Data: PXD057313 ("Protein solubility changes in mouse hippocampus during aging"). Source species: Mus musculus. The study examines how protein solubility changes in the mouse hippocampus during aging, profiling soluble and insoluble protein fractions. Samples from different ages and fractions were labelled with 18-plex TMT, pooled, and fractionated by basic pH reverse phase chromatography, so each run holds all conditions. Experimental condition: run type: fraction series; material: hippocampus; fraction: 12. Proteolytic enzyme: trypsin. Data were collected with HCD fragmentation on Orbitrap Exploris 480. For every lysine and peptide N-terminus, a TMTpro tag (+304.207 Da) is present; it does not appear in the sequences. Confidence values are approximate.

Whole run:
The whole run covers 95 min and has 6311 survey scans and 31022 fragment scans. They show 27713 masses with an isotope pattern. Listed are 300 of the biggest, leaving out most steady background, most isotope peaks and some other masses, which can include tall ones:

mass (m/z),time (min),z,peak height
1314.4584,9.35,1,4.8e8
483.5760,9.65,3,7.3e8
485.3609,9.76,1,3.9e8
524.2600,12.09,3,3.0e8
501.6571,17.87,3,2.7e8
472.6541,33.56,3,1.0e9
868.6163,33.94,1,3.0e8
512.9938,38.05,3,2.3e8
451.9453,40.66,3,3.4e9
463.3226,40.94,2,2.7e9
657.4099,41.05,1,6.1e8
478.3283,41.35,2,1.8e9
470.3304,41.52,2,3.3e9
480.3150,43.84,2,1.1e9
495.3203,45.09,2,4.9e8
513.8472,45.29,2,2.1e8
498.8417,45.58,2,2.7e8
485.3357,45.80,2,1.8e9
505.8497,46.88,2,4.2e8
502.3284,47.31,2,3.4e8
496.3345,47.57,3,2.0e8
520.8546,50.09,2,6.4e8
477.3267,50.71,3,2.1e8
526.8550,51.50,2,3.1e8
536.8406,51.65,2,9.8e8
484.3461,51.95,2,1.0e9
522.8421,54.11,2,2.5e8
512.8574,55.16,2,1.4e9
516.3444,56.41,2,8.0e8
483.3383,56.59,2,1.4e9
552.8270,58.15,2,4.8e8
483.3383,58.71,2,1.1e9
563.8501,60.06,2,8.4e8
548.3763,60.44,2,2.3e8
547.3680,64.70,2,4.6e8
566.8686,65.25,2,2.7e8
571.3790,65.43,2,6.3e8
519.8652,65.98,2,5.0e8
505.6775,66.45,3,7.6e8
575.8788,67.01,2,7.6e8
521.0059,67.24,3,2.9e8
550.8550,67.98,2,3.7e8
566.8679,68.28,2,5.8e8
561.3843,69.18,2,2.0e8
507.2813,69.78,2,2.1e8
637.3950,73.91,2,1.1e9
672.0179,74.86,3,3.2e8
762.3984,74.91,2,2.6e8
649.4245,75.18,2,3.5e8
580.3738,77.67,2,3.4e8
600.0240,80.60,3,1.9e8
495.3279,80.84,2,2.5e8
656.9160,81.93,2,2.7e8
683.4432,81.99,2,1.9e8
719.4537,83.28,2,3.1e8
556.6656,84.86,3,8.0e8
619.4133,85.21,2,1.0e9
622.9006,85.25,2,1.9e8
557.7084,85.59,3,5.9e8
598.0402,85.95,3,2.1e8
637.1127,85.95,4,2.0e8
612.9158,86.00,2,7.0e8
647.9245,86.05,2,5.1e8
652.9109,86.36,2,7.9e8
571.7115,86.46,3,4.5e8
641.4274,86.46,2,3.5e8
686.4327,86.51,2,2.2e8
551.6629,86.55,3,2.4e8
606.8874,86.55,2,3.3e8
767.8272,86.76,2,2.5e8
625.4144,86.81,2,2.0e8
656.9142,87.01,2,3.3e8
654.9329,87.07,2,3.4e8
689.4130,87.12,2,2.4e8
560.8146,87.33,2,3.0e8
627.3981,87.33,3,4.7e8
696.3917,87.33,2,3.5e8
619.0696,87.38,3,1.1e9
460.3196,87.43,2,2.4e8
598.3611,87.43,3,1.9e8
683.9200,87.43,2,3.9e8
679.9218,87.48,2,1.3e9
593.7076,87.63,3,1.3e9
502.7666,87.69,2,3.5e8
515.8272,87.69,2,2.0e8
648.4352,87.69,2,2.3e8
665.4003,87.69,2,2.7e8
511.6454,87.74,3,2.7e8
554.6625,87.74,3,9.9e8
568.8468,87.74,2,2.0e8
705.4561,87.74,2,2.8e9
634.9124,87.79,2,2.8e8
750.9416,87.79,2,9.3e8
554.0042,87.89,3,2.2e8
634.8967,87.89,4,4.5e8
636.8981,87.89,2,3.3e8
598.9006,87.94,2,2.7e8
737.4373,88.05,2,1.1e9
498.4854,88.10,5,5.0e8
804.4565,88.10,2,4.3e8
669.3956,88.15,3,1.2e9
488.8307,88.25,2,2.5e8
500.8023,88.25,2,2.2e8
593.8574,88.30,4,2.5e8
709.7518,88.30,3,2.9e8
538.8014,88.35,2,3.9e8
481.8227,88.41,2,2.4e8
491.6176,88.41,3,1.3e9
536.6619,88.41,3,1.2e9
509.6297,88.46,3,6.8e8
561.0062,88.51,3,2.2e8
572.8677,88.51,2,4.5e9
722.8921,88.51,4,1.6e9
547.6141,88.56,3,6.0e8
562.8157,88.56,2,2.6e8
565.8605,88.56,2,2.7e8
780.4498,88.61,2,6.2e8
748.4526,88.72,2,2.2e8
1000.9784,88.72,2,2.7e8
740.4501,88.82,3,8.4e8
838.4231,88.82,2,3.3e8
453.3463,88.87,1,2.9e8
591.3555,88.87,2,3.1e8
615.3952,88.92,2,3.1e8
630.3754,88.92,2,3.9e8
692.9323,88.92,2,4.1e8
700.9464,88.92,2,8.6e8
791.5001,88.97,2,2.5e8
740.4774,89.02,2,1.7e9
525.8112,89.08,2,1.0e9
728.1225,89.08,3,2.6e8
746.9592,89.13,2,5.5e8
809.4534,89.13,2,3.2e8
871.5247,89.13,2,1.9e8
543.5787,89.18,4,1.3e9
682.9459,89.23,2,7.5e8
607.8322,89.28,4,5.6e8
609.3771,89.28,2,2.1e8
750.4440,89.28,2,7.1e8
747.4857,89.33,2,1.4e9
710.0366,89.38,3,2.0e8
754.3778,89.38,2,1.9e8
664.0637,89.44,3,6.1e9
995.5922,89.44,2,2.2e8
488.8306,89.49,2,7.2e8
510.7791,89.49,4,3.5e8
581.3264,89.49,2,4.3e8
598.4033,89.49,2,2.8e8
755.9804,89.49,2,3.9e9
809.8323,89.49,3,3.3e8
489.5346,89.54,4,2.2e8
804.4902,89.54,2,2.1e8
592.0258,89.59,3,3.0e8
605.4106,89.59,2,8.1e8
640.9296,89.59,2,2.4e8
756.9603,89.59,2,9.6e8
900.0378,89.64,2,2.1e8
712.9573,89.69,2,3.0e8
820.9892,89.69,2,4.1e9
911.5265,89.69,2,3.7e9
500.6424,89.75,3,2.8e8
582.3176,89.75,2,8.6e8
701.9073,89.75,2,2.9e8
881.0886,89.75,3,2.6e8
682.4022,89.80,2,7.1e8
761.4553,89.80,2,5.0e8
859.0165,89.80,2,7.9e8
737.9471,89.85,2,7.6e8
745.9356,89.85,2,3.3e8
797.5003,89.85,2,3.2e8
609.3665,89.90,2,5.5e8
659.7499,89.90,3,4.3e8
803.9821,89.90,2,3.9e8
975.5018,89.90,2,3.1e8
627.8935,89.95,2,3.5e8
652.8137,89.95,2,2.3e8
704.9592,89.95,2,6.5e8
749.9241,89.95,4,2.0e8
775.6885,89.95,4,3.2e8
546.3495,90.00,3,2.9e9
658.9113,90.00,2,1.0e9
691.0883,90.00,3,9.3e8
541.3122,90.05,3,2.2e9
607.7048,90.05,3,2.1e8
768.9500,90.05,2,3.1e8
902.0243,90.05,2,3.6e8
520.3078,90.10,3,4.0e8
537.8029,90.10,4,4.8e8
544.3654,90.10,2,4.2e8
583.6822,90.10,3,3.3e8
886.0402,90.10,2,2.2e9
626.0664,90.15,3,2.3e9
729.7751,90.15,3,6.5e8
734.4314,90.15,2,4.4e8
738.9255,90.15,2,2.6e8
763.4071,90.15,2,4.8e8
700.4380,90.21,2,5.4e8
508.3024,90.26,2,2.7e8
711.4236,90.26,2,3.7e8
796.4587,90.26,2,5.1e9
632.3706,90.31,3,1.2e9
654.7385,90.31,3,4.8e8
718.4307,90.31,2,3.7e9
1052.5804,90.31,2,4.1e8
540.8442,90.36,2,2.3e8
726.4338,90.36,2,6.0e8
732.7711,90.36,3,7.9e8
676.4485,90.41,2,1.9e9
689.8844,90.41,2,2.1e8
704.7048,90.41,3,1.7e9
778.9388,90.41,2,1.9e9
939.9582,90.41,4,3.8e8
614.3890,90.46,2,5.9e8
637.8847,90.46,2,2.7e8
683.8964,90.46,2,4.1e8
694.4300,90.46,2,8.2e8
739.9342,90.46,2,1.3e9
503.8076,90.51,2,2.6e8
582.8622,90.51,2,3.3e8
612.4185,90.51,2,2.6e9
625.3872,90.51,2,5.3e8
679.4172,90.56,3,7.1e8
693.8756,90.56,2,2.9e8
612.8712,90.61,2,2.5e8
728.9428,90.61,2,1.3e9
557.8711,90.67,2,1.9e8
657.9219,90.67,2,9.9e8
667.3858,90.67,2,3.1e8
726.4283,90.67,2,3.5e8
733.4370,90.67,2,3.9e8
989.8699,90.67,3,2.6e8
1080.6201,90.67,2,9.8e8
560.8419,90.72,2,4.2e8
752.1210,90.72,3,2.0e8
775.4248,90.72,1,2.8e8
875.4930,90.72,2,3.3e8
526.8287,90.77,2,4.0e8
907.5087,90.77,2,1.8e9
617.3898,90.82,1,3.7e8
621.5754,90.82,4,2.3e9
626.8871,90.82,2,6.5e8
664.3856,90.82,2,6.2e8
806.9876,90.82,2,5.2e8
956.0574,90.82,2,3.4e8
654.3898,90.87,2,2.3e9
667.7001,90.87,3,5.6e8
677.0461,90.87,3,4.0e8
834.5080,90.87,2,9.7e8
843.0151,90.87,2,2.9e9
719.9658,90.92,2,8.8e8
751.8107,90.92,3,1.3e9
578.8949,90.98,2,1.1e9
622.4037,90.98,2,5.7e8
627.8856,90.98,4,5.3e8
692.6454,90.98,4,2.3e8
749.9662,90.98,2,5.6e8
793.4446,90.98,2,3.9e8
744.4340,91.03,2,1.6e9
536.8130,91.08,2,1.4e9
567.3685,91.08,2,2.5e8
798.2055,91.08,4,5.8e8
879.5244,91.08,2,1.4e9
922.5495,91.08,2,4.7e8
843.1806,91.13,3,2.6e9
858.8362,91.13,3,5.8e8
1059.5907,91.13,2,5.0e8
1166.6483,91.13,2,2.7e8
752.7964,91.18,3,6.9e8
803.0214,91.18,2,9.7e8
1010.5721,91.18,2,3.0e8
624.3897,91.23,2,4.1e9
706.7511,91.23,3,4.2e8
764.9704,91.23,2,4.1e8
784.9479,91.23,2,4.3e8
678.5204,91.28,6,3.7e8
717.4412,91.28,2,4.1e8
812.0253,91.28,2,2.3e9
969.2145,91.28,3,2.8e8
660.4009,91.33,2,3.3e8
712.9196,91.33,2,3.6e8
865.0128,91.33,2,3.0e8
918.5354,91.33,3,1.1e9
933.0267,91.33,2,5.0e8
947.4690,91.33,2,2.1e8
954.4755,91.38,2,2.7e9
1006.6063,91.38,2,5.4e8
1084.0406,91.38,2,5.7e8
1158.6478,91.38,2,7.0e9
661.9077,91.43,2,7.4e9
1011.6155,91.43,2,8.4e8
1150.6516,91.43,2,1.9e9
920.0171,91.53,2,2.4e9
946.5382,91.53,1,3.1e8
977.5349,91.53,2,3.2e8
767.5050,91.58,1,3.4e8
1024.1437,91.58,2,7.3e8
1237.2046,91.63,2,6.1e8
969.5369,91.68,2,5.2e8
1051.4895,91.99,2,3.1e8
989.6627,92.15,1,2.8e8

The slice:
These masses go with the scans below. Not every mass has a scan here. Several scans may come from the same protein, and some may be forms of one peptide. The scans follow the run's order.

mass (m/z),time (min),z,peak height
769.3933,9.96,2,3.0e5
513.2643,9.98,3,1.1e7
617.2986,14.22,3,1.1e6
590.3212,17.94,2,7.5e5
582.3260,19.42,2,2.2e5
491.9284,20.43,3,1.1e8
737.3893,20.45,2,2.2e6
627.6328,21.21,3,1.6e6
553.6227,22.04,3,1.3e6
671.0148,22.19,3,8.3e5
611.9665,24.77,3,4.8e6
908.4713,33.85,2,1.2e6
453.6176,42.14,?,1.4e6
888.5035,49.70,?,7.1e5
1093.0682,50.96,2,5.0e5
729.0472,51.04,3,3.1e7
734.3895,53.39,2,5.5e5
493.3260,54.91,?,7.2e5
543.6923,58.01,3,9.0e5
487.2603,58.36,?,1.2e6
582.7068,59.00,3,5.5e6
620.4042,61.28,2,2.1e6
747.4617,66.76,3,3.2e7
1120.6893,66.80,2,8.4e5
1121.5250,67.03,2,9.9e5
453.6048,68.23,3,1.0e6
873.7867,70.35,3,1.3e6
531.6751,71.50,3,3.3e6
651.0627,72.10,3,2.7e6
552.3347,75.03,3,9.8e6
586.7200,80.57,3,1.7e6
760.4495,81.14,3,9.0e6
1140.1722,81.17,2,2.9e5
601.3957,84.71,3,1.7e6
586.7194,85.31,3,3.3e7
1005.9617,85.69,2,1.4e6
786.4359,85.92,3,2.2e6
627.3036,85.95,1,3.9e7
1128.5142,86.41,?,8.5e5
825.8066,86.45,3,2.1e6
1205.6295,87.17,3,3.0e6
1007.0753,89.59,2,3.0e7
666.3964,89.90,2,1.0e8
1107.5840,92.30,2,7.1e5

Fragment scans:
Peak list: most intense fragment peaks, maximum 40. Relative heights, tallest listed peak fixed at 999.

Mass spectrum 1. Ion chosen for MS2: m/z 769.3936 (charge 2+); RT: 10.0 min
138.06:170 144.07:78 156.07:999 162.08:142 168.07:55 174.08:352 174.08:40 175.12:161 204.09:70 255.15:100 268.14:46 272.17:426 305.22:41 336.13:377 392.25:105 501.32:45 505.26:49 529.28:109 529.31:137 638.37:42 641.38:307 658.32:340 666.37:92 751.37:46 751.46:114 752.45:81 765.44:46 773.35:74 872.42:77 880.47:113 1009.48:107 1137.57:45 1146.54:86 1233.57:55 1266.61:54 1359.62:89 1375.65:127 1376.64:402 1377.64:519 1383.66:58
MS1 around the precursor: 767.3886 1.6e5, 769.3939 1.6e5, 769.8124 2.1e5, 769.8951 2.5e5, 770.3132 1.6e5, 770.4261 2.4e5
Annotated peaks: 175.12 y1 +R, 272.17 y2 +P, 529.28 y4 +QE, 658.32 y5 +E, 773.35 y6 +D, 872.42 y7 +V, 1009.48 y8 +H, 1146.54 y9 +H, 392.25 b1 +S, 529.31 b2 +H, 666.37 b3 +H, 765.44 b4 +V, 880.47 b5 +D, 505.26 b6²⁺ +E, 1137.57 b7 +Q, 1266.61 b8 +E, 255.15 y2-NH3, 501.32 a2, 638.37 a3, 305.22 whole tag
Ranked matches:
- SHHVDEQEPR: 0.99

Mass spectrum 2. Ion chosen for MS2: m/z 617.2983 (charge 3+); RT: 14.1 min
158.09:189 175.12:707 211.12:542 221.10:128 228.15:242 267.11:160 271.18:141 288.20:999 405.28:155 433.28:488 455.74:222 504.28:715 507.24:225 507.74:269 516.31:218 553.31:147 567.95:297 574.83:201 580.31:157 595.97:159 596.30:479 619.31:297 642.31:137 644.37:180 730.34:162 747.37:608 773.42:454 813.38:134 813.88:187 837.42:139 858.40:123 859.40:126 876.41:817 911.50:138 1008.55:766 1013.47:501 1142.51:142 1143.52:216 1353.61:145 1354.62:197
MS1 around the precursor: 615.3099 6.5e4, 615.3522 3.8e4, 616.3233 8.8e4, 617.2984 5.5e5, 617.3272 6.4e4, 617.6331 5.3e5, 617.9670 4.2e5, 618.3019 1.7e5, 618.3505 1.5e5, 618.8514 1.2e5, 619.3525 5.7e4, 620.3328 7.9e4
Annotated peaks: 175.12 y1 +R, 288.20 y2 +L, 504.28 y4 +SE, 619.31 y5 +D, 747.37 y6 +Q, 876.41 y7 +E, 1013.47 y8 +H, 507.24 y8²⁺, 1142.51 y9 +E, 433.28 b1 +Q, 580.31 b2 +M(ox), 837.42 b4 +QE, 158.09 y1-NH3, 271.18 y2-NH3, 730.34 y6-NH3, 858.40 y7-H2O, 1353.61 y11-CH4SO, 516.31 b2-CH4SO, 644.37 b3-CH4SO, 773.42 b4-CH4SO, 405.28 a1, 595.97 precursor-CH4SO³⁺, 267.11 int. EH, 507.74 y8²⁺ 13C, 859.40 y7-H2O 13C, 1354.62 y11-CH4SO 13C
Ranked matches:
- QM(ox)QEHEQDSELR: 0.99

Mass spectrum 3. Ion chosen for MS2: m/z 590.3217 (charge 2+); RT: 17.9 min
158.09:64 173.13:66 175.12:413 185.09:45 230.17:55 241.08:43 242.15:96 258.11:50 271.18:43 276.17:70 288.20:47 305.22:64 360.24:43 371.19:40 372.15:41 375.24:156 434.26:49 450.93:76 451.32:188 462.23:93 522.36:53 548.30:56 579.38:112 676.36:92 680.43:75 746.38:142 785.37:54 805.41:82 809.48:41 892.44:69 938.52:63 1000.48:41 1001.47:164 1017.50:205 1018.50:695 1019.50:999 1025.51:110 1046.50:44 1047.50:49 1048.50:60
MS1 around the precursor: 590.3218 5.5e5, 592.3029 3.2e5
Annotated peaks: 175.12 y1 +R, 288.20 y2 +L, 375.24 y3 +S, 746.38 y6 +NQE, 434.26 b1 +E, 548.30 b2 +N, 676.36 b3 +Q, 805.41 b4 +E, 892.44 b5 +S, 158.09 y1-NH3, 271.18 y2-NH3, 372.15 int. NQE, 305.22 whole tag
Ranked matches:
- ENQESLR: 0.99

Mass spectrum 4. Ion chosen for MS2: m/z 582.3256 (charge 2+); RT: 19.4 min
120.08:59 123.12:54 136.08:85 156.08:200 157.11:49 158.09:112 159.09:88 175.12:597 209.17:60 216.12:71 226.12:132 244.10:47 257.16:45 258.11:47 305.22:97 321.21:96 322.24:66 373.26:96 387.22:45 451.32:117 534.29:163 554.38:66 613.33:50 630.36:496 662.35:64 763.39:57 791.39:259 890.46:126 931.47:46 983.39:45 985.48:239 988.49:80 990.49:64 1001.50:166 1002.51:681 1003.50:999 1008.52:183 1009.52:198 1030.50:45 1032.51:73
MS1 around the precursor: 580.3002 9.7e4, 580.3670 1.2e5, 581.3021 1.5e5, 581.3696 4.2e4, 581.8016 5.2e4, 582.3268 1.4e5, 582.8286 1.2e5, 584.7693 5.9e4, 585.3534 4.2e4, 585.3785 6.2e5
Annotated peaks: 175.12 y1 +R, 373.26 y3 +VV, 630.36 y5 +QE, 534.29 b2 +ND, 662.35 b3 +Q, 791.39 b4 +E, 890.46 b5 +V, 157.11 y1-H2O, 158.09 y1-NH3, 257.16 y2-NH3, 613.33 y5-NH3, 305.22 whole tag
Ranked matches:
- NDQEVVR: 0.95

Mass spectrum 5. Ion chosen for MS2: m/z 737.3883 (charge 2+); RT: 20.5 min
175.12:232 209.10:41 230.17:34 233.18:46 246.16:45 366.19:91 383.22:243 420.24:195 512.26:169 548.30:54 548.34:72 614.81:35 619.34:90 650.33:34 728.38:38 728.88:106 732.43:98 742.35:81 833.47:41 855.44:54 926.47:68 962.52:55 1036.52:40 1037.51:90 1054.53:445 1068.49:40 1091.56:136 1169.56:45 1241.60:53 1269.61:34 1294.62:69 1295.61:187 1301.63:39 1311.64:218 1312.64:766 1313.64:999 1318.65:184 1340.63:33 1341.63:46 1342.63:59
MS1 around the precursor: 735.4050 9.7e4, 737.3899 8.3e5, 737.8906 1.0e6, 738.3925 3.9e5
Annotated peaks: 175.12 y1 +R, 246.16 y2 +A, 383.22 y3 +H, 512.26 y4 +E, 742.35 y6 +TE, 855.44 y7 +L, 926.47 y8 +A, 1054.53 y9 +Q, 420.24 b1 +D, 548.30 b2 +Q, 619.34 b3 +A, 732.43 b4 +L, 833.47 b5 +T, 962.52 b6 +E, 1091.56 b7 +E, 614.81 b8²⁺ +H, 650.33 b9²⁺ +A, 366.19 y3-NH3, 1036.52 y9-H2O, 1037.51 y9-NH3, 728.38 precursor-H2O²⁺, 728.88 precursor-NH3²⁺, 209.10 int. HA
Ranked matches:
- DQALTEEHAR: 0.99

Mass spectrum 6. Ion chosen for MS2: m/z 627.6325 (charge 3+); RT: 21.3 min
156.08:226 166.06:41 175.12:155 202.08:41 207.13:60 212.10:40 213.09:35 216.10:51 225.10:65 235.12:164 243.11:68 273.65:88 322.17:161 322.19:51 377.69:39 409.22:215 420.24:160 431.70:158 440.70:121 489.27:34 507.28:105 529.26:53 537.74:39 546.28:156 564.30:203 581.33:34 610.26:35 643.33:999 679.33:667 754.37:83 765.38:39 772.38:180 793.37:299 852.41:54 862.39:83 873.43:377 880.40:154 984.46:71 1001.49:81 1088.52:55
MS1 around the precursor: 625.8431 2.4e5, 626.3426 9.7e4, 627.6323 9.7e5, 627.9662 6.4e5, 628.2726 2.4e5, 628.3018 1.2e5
Annotated peaks: 175.12 y1 +R, 322.19 y2 +F, 409.22 y3 +S, 546.28 y4 +H, 273.65 y4²⁺, 643.33 y5 +P, 322.17 y5²⁺, 772.38 y6 +E, 873.43 y7 +T, 1001.49 y8 +Q, 1088.52 y9 +S, 420.24 b1 +D, 507.28 b2 +S, 564.30 b3 +G, 679.33 b4 +D, 793.37 b5 +N, 880.40 b6 +S, 529.26 y4-NH3, 754.37 y6-H2O, 377.69 y6-H2O²⁺, 984.46 y8-NH3, 489.27 b2-H2O, 862.39 b6-H2O, 765.38 a5, 852.41 a6, 202.08 int. NS, 207.13 int. PH-CO, 216.10 int. SQ, 225.10 int. HS, 235.12 int. PH
Ranked matches:
- DSGDNSQTEPHSFR: 0.99

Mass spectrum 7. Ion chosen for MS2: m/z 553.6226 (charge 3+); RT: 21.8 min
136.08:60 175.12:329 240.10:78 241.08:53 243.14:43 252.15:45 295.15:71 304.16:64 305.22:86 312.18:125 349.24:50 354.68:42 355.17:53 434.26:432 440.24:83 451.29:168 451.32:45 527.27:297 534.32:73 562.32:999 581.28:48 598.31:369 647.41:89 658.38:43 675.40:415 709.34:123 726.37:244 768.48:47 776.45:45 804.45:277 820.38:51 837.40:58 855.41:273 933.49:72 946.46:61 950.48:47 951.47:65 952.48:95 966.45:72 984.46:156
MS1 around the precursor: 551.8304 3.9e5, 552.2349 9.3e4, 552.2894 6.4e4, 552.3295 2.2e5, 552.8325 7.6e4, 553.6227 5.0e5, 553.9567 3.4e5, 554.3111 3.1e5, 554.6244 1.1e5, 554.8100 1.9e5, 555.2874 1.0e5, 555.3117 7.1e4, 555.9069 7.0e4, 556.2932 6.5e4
Annotated peaks: 175.12 y1 +R, 312.18 y2 +H, 440.24 y3 +Q, 527.27 y4 +S, 598.31 y5 +A, 726.37 y6 +Q, 855.41 y7 +E, 984.46 y8 +E, 434.26 b1 +E, 562.32 b2 +Q, 675.40 b3 +L, 804.45 b4 +E, 933.49 b5 +E, 295.15 y2-NH3, 581.28 y5-NH3, 709.34 y6-NH3, 354.68 y6-H2O²⁺, 355.17 y6-NH3²⁺, 837.40 y7-H2O, 966.45 y8-H2O, 658.38 b3-NH3, 534.32 a2, 647.41 a3, 776.45 a4, 243.14 int. LE, 305.22 whole tag
Ranked matches:
- EQLEEQASQHR: 0.99

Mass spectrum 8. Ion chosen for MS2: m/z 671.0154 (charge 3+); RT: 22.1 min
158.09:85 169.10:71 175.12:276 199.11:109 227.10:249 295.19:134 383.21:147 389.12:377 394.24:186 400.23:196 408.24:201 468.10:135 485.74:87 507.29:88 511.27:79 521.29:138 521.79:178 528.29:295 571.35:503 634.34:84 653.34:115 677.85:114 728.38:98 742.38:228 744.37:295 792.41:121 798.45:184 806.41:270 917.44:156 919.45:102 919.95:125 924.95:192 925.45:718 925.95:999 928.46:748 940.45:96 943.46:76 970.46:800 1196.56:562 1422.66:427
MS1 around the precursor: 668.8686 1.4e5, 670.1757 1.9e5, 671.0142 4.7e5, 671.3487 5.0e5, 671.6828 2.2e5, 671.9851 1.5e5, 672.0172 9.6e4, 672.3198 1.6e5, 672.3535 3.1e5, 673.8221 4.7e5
Annotated peaks: 175.12 y1 +R, 400.23 y4 +PAG, 528.29 y5 +Q, 744.37 y7 +SE, 970.46 y9 +PE, 485.74 y9²⁺, 1196.56 y11 +PE, 1422.66 y13 +PE, 295.19 b3²⁺ +AGR, 408.24 b5²⁺ +PE, 521.29 b7²⁺ +PE, 634.34 b9²⁺ +PE, 677.85 b10²⁺ +S, 742.38 b11²⁺ +E, 806.41 b12²⁺ +Q, 158.09 y1-NH3, 383.21 y4-NH3, 511.27 y5-NH3, 798.45 b5-NH3, 169.10 int. PA, 199.11 int. PE-CO, 227.10 int. PE, 521.79 b7²⁺ 13C
Ranked matches:
- AGRPEPEPESEQPAGR: 0.99

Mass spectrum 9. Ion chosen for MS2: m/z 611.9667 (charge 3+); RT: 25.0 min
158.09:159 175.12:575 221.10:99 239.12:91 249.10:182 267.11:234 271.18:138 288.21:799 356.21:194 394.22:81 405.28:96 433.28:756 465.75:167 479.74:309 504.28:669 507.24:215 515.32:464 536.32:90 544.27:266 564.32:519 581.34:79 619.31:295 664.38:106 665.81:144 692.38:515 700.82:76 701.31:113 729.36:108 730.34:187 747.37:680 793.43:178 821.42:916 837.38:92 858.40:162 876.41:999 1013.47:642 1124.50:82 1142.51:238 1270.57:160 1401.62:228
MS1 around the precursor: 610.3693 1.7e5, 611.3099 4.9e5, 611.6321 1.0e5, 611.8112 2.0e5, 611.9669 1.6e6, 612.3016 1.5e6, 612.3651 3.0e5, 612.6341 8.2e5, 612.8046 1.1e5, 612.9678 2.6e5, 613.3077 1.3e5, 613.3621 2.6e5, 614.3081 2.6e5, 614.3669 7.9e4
Compared with scan 2, this peptide measures about 15.99 Da lighter. Shared peaks include that scan's y2, y4, y5, y6, y7, y8, y8²⁺ and y9. Shifted by that mass: that scan's b2 to 564.32, b4 to 821.42.
Annotated peaks: 175.12 y1 +R, 288.21 y2 +L, 504.28 y4 +SE, 619.31 y5 +D, 747.37 y6 +Q, 876.41 y7 +E, 1013.47 y8 +H, 507.24 y8²⁺, 1142.51 y9 +E, 1270.57 y10 +Q, 1401.62 y11 +M, 701.31 y11²⁺, 433.28 b1 +Q, 564.32 b2 +M, 692.38 b3 +Q, 821.42 b4 +E, 479.74 b5²⁺ +H, 544.27 b6²⁺ +E, 665.81 b8²⁺ +QD, 158.09 y1-NH3, 271.18 y2-NH3, 729.36 y6-H2O, 730.34 y6-NH3, 858.40 y7-H2O, 1124.50 y9-H2O, 405.28 a1, 536.32 a2, 664.38 a3, 793.43 a4, 239.12 int. EH-CO, 249.10 int. EH-H2O, 267.11 int. EH
Ranked matches:
- QMQEHEQDSELR: 0.99

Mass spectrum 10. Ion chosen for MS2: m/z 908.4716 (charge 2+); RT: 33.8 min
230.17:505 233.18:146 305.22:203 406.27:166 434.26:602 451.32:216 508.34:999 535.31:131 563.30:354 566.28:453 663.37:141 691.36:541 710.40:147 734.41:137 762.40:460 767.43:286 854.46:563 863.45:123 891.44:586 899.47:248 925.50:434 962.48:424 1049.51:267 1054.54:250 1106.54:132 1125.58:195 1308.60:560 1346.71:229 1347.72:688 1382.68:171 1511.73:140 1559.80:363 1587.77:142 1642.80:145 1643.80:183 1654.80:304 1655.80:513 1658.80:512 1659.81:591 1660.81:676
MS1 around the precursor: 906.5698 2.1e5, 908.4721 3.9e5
Annotated peaks: 451.32 y1 +K, 508.34 y2 +G, 710.40 y4 +SD, 767.43 y5 +G, 854.46 y6 +S, 925.50 y7 +A, 1054.54 y8 +E, 1125.58 y9 +A, 1382.68 y11 +EQ, 434.26 b1 +E, 563.30 b2 +E, 691.36 b3 +Q, 762.40 b4 +A, 891.44 b5 +E, 962.48 b6 +A, 1049.51 b7 +S, 1106.54 b8 +G, 1308.60 b10 +SD, 406.27 a1, 535.31 a2, 663.37 a3, 734.41 a4, 863.45 a5, 899.47 precursor-H2O²⁺, 305.22 whole tag
Ranked matches:
- EEQAEASGSDGK: 0.99

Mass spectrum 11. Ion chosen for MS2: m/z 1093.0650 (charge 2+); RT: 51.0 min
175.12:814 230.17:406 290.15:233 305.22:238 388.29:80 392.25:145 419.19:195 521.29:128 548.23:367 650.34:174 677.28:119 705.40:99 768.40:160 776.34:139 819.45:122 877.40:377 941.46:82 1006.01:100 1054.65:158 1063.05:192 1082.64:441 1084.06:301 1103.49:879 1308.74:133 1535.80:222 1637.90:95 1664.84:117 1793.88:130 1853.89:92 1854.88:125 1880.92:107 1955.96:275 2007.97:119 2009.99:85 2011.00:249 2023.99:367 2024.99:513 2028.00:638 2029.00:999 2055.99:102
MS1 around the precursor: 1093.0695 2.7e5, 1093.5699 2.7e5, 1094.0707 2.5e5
Annotated peaks: 175.12 y1 +R, 290.15 y2 +D, 419.19 y3 +E, 548.23 y4 +E, 677.28 y5 +E, 776.34 y6 +V, 877.40 y7 +T, 1103.49 y9 +PE, 1535.80 y10 +K, 768.40 y10²⁺, 1664.84 y11 +E, 1793.88 y12 +E, 392.25 b1 +S, 521.29 b2 +E, 650.34 b3 +E, 1082.64 b4 +K, 1308.74 b6 +PE, 705.40 b7²⁺ +T, 1637.90 b9 +VE, 819.45 b9²⁺, 2011.00 b12 +EED, 1006.01 b12²⁺, 1054.65 a4, 1084.06 precursor-H2O²⁺, 305.22 whole tag
Ranked matches:
- SEEKPETVEEEDR: 0.99

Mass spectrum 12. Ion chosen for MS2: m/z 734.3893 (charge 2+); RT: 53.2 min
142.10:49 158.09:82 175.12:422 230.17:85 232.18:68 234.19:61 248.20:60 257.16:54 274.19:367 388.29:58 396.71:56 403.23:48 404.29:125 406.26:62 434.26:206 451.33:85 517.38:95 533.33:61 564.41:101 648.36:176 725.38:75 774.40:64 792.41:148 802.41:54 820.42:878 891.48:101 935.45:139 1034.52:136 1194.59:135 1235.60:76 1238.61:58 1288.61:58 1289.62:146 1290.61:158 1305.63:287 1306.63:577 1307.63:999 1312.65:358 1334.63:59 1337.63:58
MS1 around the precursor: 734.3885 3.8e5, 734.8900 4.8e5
Annotated peaks: 175.12 y1 +R, 274.19 y2 +V, 403.23 y3 +E, 820.42 y8, 935.45 y9 +D, 1034.52 y10 +V, 434.26 b1 +E, 533.33 b2 +V, 648.36 b3 +D, 792.41 b5 +GS, 891.48 b6 +V, 1194.59 b9 +SSE, 158.09 y1-NH3, 257.16 y2-NH3, 802.41 y8-H2O, 774.40 b5-H2O, 406.26 a1, 725.38 precursor-H2O²⁺
Ranked matches:
- EVDGSVSSEVR: 0.99

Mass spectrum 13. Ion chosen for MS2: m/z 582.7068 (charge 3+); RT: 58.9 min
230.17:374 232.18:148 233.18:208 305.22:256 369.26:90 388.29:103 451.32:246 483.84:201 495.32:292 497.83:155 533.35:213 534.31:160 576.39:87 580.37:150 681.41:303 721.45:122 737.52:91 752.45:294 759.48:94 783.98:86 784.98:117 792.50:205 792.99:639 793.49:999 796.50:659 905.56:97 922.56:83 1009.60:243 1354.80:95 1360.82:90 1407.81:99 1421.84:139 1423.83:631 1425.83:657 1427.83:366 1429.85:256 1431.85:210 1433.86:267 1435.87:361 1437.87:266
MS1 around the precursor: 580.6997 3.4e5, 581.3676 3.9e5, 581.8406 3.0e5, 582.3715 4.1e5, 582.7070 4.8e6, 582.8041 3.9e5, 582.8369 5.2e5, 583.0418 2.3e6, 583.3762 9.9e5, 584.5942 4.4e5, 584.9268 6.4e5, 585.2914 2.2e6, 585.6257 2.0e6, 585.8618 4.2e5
Annotated peaks: 451.32 y1 +K, 580.37 y2 +E, 681.41 y3 +T, 752.45 y4 +A, 922.56 y6 +GL, 1009.60 y7 +S, 737.52 b1 +K, 369.26 b1²⁺, 497.83 b4²⁺ +SGL, 533.35 b5²⁺ +A, 305.22 whole tag
Ranked matches:
- KSGLATEK: 0.99

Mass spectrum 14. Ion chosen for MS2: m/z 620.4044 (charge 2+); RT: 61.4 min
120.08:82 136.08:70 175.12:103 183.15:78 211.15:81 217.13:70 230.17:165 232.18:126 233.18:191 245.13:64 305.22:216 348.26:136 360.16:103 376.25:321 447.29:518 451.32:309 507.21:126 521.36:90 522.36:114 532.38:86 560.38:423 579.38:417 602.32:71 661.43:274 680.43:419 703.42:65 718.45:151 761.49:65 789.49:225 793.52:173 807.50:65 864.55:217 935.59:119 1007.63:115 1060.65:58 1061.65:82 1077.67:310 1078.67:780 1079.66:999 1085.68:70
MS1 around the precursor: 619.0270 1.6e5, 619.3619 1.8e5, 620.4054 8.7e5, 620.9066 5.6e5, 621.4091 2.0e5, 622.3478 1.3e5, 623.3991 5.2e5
Annotated peaks: 451.32 y1 +K, 522.36 y2 +A, 579.38 y3 +G, 680.43 y4 +T, 793.52 y5 +L, 864.55 y6 +A, 376.25 b1 +A, 447.29 b2 +A, 560.38 b3 +L, 661.43 b4 +T, 718.45 b5 +G, 789.49 b6 +A, 348.26 a1, 532.38 a3, 761.49 a6, 305.22 whole tag
Ranked matches:
- AALTGAK: 0.99

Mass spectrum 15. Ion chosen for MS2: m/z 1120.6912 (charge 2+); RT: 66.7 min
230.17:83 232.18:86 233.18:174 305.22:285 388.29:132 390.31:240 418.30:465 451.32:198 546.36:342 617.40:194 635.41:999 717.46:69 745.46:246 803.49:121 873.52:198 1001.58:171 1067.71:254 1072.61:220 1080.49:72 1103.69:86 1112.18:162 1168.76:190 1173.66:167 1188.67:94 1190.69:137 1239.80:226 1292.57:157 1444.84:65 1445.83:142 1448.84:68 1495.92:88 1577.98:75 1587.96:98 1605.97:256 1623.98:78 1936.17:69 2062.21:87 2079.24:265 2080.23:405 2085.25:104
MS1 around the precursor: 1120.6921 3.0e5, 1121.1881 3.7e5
Annotated peaks: 451.32 y1 +K, 635.41 y3 +PS, 1067.71 y4 +K, 1168.76 y5 +T, 1239.80 y6 +A, 1495.92 y8 +QQ, 1623.98 y9 +Q, 418.30 b1 +I, 546.36 b2 +Q, 617.40 b3 +A, 745.46 b4 +Q, 873.52 b5 +Q, 1001.58 b6 +Q, 1072.61 b7 +A, 1173.66 b8 +T, 1605.97 b9 +K, 803.49 b9²⁺, 1587.96 b9-H2O, 390.31 a1, 717.46 a4, 1577.98 a9, 1112.18 precursor-NH3²⁺, 305.22 whole tag
Ranked matches:
- IQAQQQATKPSK: 0.99

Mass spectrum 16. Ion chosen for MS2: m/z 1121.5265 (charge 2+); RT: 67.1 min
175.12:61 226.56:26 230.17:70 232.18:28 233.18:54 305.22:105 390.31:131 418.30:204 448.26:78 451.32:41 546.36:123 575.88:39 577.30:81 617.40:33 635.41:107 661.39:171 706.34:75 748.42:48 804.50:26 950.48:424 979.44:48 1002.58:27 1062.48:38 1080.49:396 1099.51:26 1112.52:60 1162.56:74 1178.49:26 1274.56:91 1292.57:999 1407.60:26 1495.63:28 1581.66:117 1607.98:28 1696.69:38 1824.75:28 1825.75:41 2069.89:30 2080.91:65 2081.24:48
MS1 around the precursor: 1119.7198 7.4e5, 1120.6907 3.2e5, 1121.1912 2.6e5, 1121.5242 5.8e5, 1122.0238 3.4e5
Annotated peaks: 175.12 y1 +R, 448.26 y4 +VSS, 577.30 y5 +E, 706.34 y6 +E, 979.44 y9 +GSE, 1080.49 y10 +T, 1292.57 y12 +PD, 1407.60 y13 +D, 1581.66 y15 +SS, 1696.69 y16 +D, 1824.75 y17 +Q, 418.30 b1 +L, 546.36 b2 +Q, 661.39 b3 +D, 748.42 b4 +S, 950.48 b6 +SD, 1162.56 b8 +PD, 1062.48 y10-H2O, 1178.49 y11-NH3, 1274.56 y12-H2O, 390.31 a1, 1112.52 precursor-H2O²⁺, 305.22 whole tag, 1825.75 y17 13C
Ranked matches:
- LQDSSDPDTGSEEEVSSR: 0.99

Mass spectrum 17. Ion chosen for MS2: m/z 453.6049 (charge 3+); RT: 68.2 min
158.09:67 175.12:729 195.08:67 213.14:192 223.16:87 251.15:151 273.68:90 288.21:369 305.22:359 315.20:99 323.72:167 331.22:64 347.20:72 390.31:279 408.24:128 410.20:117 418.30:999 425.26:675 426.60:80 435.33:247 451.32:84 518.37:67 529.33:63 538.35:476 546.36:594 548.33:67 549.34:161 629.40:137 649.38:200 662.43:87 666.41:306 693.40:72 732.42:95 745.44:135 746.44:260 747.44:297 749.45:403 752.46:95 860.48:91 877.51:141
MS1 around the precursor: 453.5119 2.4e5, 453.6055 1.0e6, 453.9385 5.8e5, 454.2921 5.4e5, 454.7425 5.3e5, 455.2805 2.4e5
Annotated peaks: 175.12 y1 +R, 288.21 y2 +L, 425.26 y3 +H, 213.14 y3²⁺, 538.35 y4 +L, 666.41 y5 +Q, 418.30 b1 +L, 546.36 b2 +Q, 693.40 b3 +M(ox), 158.09 y1-NH3, 408.24 y3-NH3, 649.38 y5-NH3, 749.45 y6-CH4SO, 877.51 y7-CH4SO, 529.33 b2-NH3, 629.40 b3-CH4SO, 390.31 a1, 518.37 a2, 223.16 int. LH-CO, 251.15 int. LH, 305.22 whole tag
Ranked matches:
- LQM(ox)QLHLR: 0.99

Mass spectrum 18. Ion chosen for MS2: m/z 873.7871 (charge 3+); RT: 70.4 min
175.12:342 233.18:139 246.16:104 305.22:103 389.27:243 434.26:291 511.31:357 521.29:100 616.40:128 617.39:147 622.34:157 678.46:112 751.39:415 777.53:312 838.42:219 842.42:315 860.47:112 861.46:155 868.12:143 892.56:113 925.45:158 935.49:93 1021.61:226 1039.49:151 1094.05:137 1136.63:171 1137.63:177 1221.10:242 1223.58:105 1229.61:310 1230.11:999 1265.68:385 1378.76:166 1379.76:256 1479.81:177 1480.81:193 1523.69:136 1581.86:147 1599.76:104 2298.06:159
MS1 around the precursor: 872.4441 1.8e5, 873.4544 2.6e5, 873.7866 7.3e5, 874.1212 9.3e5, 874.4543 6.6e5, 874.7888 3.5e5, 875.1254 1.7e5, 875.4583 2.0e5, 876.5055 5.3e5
Annotated peaks: 175.12 y1 +R, 246.16 y2 +A, 678.46 y3 +K, 777.53 y4 +V, 389.27 y4²⁺, 892.56 y5 +D, 1021.61 y6 +E, 511.31 y6²⁺, 1136.63 y7 +D, 1265.68 y8 +E, 1378.76 y9 +I, 1479.81 y10 +T, 434.26 b1 +E, 521.29 b2 +S, 622.34 b3 +T, 751.39 b4 +E, 838.42 b5 +S, 925.45 b6 +S, 1039.49 b7 +N, 1223.58 b9-H2O, 868.12 precursor-NH3³⁺, 305.22 whole tag, 1137.63 y7 13C, 1379.76 y9 13C, 1480.81 y10 13C
Ranked matches:
- ESTESSNTTIEDEDVKAR: 0.99

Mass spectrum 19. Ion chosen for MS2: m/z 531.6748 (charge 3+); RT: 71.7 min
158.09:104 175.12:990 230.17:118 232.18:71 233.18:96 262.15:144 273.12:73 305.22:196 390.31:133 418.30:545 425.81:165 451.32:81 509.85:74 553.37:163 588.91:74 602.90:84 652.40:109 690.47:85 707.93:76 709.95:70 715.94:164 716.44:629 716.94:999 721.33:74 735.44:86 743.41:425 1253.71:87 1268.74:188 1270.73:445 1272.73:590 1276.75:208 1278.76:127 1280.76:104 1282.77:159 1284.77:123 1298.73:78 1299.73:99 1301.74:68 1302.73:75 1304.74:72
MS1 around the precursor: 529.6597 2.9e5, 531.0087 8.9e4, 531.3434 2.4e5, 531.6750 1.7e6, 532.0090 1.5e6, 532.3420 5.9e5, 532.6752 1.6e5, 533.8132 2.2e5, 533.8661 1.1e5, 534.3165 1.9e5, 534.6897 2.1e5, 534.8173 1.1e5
Annotated peaks: 175.12 y1 +R, 743.41 y7, 418.30 b1 +I, 425.81 b2²⁺ +K, 509.85 b4²⁺ +PA, 553.37 b5²⁺ +S, 602.90 b6²⁺ +V, 709.95 b8²⁺ +VD, 158.09 y1-NH3, 273.12 y2-NH3, 390.31 a1, 305.22 whole tag
Ranked matches:
- IKPASVVDR: 0.99

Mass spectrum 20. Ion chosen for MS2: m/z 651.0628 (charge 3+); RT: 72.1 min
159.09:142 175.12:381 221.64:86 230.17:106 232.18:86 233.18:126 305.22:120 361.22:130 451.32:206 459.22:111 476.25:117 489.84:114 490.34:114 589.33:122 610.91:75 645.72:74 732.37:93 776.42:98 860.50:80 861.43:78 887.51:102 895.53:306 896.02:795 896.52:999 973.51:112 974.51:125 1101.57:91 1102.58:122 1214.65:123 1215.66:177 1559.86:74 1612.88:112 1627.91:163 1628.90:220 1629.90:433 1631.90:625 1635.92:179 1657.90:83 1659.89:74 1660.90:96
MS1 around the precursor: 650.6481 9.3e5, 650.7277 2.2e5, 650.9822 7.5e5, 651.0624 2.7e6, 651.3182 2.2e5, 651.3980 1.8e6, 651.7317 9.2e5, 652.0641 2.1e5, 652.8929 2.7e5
Annotated peaks: 175.12 y1 +R, 361.22 y3 +SV, 732.37 y6 +NQE, 973.51 y8 +LQ, 1101.57 y9 +Q, 1214.65 y10 +L, 489.84 b3²⁺ +KLQ, 305.22 whole tag, 490.34 b3²⁺ 13C, 974.51 y8 13C, 1102.58 y9 13C, 1215.66 y10 13C
Ranked matches:
- KLQLQNQESVR: 0.90

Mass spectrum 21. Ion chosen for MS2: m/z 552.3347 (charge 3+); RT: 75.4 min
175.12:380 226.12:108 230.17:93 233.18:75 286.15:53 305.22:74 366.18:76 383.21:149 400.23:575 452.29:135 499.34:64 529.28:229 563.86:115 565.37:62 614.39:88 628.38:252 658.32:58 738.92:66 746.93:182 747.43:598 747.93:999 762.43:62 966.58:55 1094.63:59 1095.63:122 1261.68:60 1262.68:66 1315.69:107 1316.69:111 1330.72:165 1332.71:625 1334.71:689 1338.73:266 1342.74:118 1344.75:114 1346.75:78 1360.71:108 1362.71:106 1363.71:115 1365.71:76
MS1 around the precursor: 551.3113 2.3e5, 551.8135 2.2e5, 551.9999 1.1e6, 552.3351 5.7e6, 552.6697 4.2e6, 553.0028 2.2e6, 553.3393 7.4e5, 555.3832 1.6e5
Annotated peaks: 175.12 y1 +R, 400.23 y3 +PQ, 529.28 y4 +E, 658.32 y5 +E, 452.29 b1 +F, 565.37 b2 +L, 499.34 b3²⁺ +K, 563.86 b4²⁺ +E, 628.38 b5²⁺ +E, 286.15 y2-NH3, 383.21 y3-NH3, 305.22 whole tag
Ranked matches:
- FLKEEPQR: 0.99

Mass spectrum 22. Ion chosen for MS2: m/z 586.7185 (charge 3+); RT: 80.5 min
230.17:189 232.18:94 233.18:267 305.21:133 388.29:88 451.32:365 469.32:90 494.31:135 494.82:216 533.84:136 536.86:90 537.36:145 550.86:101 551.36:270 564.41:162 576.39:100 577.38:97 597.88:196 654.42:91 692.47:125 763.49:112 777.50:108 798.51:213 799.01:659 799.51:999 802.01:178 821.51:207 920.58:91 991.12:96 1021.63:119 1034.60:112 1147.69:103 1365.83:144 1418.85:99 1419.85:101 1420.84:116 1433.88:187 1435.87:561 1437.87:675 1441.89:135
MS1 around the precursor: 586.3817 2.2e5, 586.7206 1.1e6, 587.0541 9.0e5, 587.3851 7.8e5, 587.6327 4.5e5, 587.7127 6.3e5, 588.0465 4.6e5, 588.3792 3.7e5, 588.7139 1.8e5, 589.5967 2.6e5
Annotated peaks: 451.32 y1 +K, 564.41 y2 +L, 692.47 y3 +Q, 821.51 y4 +E, 920.58 y5 +V, 1021.63 y6 +T, 469.32 b3²⁺ +KTV, 533.84 b4²⁺ +E, 597.88 b5²⁺ +Q, 654.42 b6²⁺ +L, 305.21 whole tag
Ranked matches:
- KTVEQLK: 0.98

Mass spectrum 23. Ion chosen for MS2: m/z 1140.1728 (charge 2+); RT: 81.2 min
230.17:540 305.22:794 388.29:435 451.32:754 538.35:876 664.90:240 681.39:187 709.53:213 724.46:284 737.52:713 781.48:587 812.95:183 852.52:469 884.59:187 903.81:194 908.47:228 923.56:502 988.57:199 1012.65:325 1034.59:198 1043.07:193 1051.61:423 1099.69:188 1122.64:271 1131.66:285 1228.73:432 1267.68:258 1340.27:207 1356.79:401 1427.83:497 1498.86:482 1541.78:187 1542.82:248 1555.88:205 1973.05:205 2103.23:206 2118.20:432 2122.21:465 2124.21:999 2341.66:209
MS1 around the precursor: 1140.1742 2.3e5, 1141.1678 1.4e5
Annotated peaks: 451.32 y1 +K, 538.35 y2 +S, 724.46 y4 +SV, 781.48 y5 +G, 852.52 y6 +A, 923.56 y7 +A, 1051.61 y8 +Q, 1267.68 y10 +SE, 1542.82 y12 +FQ, 737.52 b1 +K, 884.59 b2 +F, 1012.65 b3 +Q, 1099.69 b4 +S, 1228.73 b5 +E, 1356.79 b6 +Q, 1427.83 b7 +A, 1498.86 b8 +A, 1555.88 b9 +G, 1034.59 y8-NH3, 812.95 b10-H2O²⁺, 709.53 a1, 1131.66 precursor-NH3²⁺, 305.22 whole tag
Ranked matches:
- KFQSEQAAGSVSK: 0.99

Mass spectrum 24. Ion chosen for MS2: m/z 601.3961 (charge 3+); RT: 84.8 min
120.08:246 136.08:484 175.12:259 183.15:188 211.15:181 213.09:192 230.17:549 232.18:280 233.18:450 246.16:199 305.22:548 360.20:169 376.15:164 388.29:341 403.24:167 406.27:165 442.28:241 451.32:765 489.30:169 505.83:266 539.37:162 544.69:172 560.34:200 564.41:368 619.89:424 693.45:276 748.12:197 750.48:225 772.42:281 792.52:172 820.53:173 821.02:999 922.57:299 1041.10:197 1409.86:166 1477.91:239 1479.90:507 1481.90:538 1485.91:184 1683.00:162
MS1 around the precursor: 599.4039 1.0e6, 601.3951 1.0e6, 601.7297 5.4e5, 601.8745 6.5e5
Annotated peaks: 451.32 y1 +K, 564.41 y2 +L, 693.45 y3 +E, 792.52 y4 +V, 406.27 b1 +T, 505.83 b4²⁺ +KAT, 619.89 b6²⁺ +VE, 305.22 whole tag
Ranked matches:
- TKATVELK: 0.99

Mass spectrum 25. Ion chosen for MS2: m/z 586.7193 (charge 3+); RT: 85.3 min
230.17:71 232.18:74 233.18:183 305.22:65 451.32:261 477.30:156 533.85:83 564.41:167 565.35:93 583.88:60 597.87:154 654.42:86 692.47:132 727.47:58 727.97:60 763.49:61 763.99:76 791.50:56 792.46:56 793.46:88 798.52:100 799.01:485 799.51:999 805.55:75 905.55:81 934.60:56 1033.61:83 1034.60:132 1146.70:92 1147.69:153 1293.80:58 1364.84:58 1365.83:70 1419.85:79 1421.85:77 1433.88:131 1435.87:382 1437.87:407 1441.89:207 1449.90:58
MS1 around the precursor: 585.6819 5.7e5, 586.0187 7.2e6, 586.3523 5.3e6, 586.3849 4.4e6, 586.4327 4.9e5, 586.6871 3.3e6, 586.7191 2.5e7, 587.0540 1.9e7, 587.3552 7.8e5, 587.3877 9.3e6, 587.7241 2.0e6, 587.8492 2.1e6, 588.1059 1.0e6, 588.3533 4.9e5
Annotated peaks: 451.32 y1 +K, 564.41 y2 +I, 692.47 y3 +Q, 805.55 y4 +L, 934.60 y5 +E, 477.30 b3²⁺ +SKE, 533.85 b4²⁺ +L, 597.87 b5²⁺ +Q, 654.42 b6²⁺ +I, 305.22 whole tag
Ranked matches:
- SKELQIK: 0.90
- SKELQLK: 0.10

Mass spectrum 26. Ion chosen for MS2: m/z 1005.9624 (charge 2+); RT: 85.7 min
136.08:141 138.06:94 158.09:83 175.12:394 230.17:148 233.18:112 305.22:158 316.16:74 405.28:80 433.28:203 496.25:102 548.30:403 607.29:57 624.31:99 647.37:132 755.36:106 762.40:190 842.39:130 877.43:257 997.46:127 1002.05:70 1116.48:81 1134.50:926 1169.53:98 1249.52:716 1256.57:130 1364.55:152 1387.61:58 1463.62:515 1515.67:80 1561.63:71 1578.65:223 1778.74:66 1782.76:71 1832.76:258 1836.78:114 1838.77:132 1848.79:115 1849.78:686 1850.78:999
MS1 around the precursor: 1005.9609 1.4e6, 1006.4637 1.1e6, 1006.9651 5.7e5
Annotated peaks: 175.12 y1 +R, 496.25 y4 +YSA, 624.31 y5 +Q, 755.36 y6 +M, 842.39 y7 +S, 1134.50 y9 +EY, 1249.52 y10 +D, 1364.55 y11 +D, 1463.62 y12 +V, 1578.65 y13 +D, 433.28 b1 +Q, 548.30 b2 +D, 647.37 b3 +V, 762.40 b4 +D, 877.43 b5 +D, 1169.53 b7 +EY, 1256.57 b8 +S, 1387.61 b9 +M, 1515.67 b10 +Q, 158.09 y1-NH3, 316.16 y3-NH3, 607.29 y5-NH3, 1116.48 y9-H2O, 1561.63 y13-NH3, 405.28 a1, 997.46 precursor-NH3²⁺, 136.08 imm Y, 305.22 whole tag
Ranked matches:
- QDVDDEYSMQYSAR: 0.99

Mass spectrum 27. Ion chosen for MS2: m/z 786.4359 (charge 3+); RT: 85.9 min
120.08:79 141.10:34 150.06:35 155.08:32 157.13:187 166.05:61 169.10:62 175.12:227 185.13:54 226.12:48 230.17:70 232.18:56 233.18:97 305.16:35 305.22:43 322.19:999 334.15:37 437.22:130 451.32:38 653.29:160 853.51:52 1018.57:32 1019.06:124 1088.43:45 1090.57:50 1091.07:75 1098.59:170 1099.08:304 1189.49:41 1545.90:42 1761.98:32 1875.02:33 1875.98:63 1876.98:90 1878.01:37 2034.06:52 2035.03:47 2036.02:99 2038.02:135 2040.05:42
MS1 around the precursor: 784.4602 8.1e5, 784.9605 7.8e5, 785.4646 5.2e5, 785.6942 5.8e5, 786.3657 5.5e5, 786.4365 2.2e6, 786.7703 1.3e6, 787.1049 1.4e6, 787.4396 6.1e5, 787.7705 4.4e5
Annotated peaks: 175.12 y1 +R, 322.19 y2 +F, 437.22 y3 +D, 653.29 y5 +TD, 305.16 y2-NH3, 120.08 imm F, 305.22 whole tag
Ranked matches:
- KKTGMMDTDDFR: 0.90

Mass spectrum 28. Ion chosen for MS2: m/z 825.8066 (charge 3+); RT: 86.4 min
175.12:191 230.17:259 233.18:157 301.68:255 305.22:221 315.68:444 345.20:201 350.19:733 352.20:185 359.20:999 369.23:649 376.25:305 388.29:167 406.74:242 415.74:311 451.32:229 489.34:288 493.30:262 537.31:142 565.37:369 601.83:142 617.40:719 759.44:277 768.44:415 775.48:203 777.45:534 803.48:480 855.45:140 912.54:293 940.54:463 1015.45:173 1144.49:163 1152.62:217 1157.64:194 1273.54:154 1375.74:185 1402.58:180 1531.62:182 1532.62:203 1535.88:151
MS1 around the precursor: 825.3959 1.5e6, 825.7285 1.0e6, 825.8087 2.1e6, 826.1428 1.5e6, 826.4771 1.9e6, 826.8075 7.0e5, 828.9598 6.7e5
Annotated peaks: 451.32 y1 +K, 565.37 y2 +N, 777.45 y4 +PD, 1535.88 y8, 768.44 y8²⁺, 376.25 b1 +A, 489.34 b2 +L, 617.40 b3 +Q, 803.48 b4 +W, 940.54 b5 +H, 1152.62 b7 +PD, 759.44 y4-H2O, 775.48 a4, 912.54 a5, 305.22 whole tag
Ranked matches:
- ALQWHPDKNPDNK: 0.99

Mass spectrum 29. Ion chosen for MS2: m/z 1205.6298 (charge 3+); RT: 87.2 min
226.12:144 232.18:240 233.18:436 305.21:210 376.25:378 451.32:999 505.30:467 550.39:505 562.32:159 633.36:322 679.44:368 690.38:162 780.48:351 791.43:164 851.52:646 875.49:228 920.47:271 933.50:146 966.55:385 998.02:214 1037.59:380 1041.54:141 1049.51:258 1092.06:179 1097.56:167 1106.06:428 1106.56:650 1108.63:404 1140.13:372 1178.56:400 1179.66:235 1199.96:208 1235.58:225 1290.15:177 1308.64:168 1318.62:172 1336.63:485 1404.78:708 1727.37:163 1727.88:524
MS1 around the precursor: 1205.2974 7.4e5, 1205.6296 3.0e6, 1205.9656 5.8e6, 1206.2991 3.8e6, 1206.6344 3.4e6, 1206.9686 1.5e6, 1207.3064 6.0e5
Annotated peaks: 451.32 y1 +K, 550.39 y2 +V, 679.44 y3 +E, 780.48 y4 +T, 851.52 y5 +A, 966.55 y6 +D, 1037.59 y7 +A, 1108.63 y8 +A, 1179.66 y9 +A, 1404.78 y11 +PQ, 1140.13 y16²⁺, 376.25 b1 +A, 505.30 b2 +E, 562.32 b3 +G, 633.36 b4 +A, 690.38 b5 +G, 791.43 b6 +T, 920.47 b7 +E, 1049.51 b8 +E, 1178.56 b9 +E, 1235.58 b10 +G, 1336.63 b11 +T, 933.50 b13²⁺ +PK, 998.02 b14²⁺ +E, 1041.54 b15²⁺ +S, 1106.06 b16²⁺ +E, 1318.62 b11-H2O, 1308.64 a11, 1199.96 precursor-NH3³⁺, 226.12 int. PQ, 875.49 int. PKESE, 305.21 whole tag, 1106.56 b16²⁺ 13C
Ranked matches:
- AEGAGTEEEGTPKESEPQAAADATEVK: 0.99

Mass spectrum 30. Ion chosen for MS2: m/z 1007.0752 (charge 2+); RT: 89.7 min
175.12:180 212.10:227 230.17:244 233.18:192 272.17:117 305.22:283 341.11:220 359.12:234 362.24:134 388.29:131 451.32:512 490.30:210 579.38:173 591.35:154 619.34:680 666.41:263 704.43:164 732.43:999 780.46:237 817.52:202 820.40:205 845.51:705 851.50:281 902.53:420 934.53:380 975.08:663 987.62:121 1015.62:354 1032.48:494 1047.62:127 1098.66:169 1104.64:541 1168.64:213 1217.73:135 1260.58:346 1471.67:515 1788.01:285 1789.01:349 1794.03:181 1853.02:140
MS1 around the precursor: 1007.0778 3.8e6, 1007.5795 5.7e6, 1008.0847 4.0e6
Annotated peaks: 451.32 y1 +K, 579.38 y2 +Q, 666.41 y3 +S, 780.46 y4 +N, 851.50 y5 +A, 1168.64 y8 +GLM(ox), 362.24 b1 +G, 490.30 b2 +Q, 619.34 b3 +E, 732.43 b4 +L, 845.51 b5 +I, 902.53 b6 +G, 1015.62 b7 +L, 934.53 y6-CH4SO, 1047.62 y7-CH4SO, 1104.64 y8-CH4SO, 1217.73 y9-CH4SO, 1098.66 b8-CH4SO, 591.35 a3, 704.43 a4, 817.52 a5, 987.62 a7, 975.08 precursor-CH4SO²⁺, 305.22 whole tag
Ranked matches:
- GQELIGLM(ox)ANSQK: 0.99

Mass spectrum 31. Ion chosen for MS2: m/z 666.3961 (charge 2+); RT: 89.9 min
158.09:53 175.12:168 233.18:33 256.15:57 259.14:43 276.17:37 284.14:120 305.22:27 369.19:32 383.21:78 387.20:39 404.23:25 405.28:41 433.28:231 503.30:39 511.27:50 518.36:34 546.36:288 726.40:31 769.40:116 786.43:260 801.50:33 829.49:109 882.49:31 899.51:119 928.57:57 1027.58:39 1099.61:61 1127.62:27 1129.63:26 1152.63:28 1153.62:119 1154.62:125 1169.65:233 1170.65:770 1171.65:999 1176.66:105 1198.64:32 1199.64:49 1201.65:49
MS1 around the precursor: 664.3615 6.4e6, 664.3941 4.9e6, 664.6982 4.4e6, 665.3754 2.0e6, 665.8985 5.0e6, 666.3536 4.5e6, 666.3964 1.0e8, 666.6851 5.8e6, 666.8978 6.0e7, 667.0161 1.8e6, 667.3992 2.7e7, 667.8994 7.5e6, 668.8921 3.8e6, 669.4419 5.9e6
Annotated peaks: 175.12 y1 +R, 276.17 y2 +T, 404.23 y3 +Q, 503.30 y4 +V, 786.43 y6 +PW, 899.51 y7 +L, 433.28 b1 +Q, 546.36 b2 +L, 829.49 b4 +PW, 928.57 b5 +V, 158.09 y1-NH3, 259.14 y2-NH3, 387.20 y3-NH3, 769.40 y6-NH3, 882.49 y7-NH3, 405.28 a1, 518.36 a2, 801.50 a4, 383.21 int. PWV, 511.27 int. PWVQ, 305.22 whole tag
Ranked matches:
- QLPWVQTR: 0.99

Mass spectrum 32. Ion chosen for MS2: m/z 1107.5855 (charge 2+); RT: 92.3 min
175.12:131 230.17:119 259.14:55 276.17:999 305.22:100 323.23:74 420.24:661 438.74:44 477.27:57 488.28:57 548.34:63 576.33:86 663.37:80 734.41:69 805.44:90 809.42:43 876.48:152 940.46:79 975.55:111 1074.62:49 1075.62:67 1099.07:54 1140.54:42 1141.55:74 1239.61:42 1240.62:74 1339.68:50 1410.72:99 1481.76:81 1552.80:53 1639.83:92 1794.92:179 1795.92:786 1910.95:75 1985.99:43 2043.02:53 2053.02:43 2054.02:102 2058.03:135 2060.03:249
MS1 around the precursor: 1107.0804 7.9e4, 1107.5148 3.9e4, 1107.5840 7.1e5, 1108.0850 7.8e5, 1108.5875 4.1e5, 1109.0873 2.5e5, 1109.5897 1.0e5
Annotated peaks: 175.12 y1 +R, 276.17 y2 +T, 809.42 y7, 940.46 y8 +M, 1140.54 y10 +AE, 1239.61 y11 +V, 1794.92 y18, 420.24 b1 +D, 477.27 b2 +G, 576.33 b3 +V, 663.37 b4 +S, 734.41 b5 +A, 805.44 b6 +A, 876.48 b7 +A, 975.55 b8 +V, 1074.62 b9 +V, 259.14 y2-NH3, 548.34 a3, 1099.07 precursor-NH3²⁺, 305.22 whole tag
Ranked matches:
- DGVSAAAVVAEMASFLDTR: 0.99

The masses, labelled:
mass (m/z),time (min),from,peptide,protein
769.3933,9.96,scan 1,SHHVDEQEPR,Arhgap39
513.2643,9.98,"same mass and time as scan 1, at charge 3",SHHVDEQEPR,Arhgap39
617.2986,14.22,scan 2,QM(ox)QEHEQDSELR,Taok1
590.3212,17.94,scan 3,ENQESLR,Nes
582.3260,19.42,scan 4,NDQEVVR,Nes
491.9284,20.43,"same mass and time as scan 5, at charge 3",DQALTEEHAR,Actn1
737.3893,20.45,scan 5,DQALTEEHAR,Actn1
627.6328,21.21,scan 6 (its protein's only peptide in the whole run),DSGDNSQTEPHSFR,Pde8b (rests on one peptide)
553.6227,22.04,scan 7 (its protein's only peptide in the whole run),EQLEEQASQHR,Clip2 (rests on one peptide)
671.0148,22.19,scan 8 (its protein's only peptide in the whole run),AGRPEPEPESEQPAGR,Usp31 (rests on one peptide)
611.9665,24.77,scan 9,QMQEHEQDSELR,Taok1
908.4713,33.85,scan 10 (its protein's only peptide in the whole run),EEQAEASGSDGK,Ppp6r2 (rests on one peptide)
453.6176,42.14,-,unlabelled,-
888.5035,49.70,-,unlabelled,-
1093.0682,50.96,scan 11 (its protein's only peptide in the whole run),SEEKPETVEEEDR,Atcay (rests on one peptide)
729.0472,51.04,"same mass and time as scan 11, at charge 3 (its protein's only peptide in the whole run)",SEEKPETVEEEDR,Atcay (rests on one peptide)
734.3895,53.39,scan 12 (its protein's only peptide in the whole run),EVDGSVSSEVR,Lsr (rests on one peptide)
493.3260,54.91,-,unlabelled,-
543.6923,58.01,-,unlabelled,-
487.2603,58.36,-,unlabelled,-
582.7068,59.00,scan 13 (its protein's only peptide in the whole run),KSGLATEK,Ckap5 (rests on one peptide)
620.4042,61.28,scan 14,AALTGAK,Arhgap39
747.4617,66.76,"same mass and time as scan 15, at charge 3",IQAQQQATKPSK,Srcin1
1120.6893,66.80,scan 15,IQAQQQATKPSK,Srcin1
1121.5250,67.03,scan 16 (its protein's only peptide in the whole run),LQDSSDPDTGSEEEVSSR,Arhgef2 (rests on one peptide)
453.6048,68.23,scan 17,LQM(ox)QLHLR,Srcin1
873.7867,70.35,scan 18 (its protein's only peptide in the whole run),ESTESSNTTIEDEDVKAR,Camk2d (rests on one peptide)
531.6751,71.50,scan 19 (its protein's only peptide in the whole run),IKPASVVDR,Grip2 (rests on one peptide)
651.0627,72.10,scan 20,KLQLQNQESVR,a variant or close relative of Srcin1
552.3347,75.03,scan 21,FLKEEPQR,Srcin1
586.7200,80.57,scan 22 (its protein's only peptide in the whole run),KTVEQLK,Gng8 (rests on one peptide)
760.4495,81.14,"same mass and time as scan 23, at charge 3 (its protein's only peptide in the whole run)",KFQSEQAAGSVSK,Fis1 (rests on one peptide)
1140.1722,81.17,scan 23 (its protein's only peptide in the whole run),KFQSEQAAGSVSK,Fis1 (rests on one peptide)
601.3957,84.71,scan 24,TKATVELK,Smarca2
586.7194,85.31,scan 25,SKELQIK,Taok1 (or a close relative)
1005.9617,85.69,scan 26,QDVDDEYSMQYSAR,Smarca2
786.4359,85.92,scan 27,KKTGMMDTDDFR,Actn1
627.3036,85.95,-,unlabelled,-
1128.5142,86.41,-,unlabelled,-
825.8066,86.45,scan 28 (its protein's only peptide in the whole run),ALQWHPDKNPDNK,Dnajb2 (rests on one peptide)
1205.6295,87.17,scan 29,AEGAGTEEEGTPKESEPQAAADATEVK,Basp1
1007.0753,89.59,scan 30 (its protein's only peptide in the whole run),GQELIGLM(ox)ANSQK,Snap47 (rests on one peptide)
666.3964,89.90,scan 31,QLPWVQTR,Arhgap39
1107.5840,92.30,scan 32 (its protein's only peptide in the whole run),DGVSAAAVVAEMASFLDTR,Pgm2l1 (rests on one peptide)

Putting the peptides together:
- Scans 1, 14 and 31: 3 peptides of Rho GTPase-activating protein 39 (Arhgap39, P59281). These scans cover residues 11-20, 882-888 and 931-938 of its 1107 residues.
- Scans 2, 9 and 25: 2 peptides of Serine/threonine-protein kinase TAO1 (Taok1, Q5F2E8). These scans cover residues 450-461 and 717-723 of its 1001 residues. 1 of the peptides could also come from a close relative.
- Scans 3 and 4: 2 peptides of Nestin (Nes, Q6P5H2). These scans cover residues 834-840 and 1077-1083 of its 1864 residues.
- Scans 5 and 27: 2 peptides of F-actin cross-linking protein (Actn1, A1BN54). These scans cover residues 615-624 and 761-772 of its 887 residues.
- Scans 15, 17, 20 and 21: 4 peptides of SRC kinase signaling inhibitor 1 (Srcin1, Q9QWI6) or of its close relatives.
- Scans 24 and 26: 2 peptides of SWI/SNF-related matrix-associated actin-dependent regulator of chromatin subfamily A member 2 (Smarca2, Q6DIC0). These scans cover residues 379-386 and 688-701 of its 1577 residues.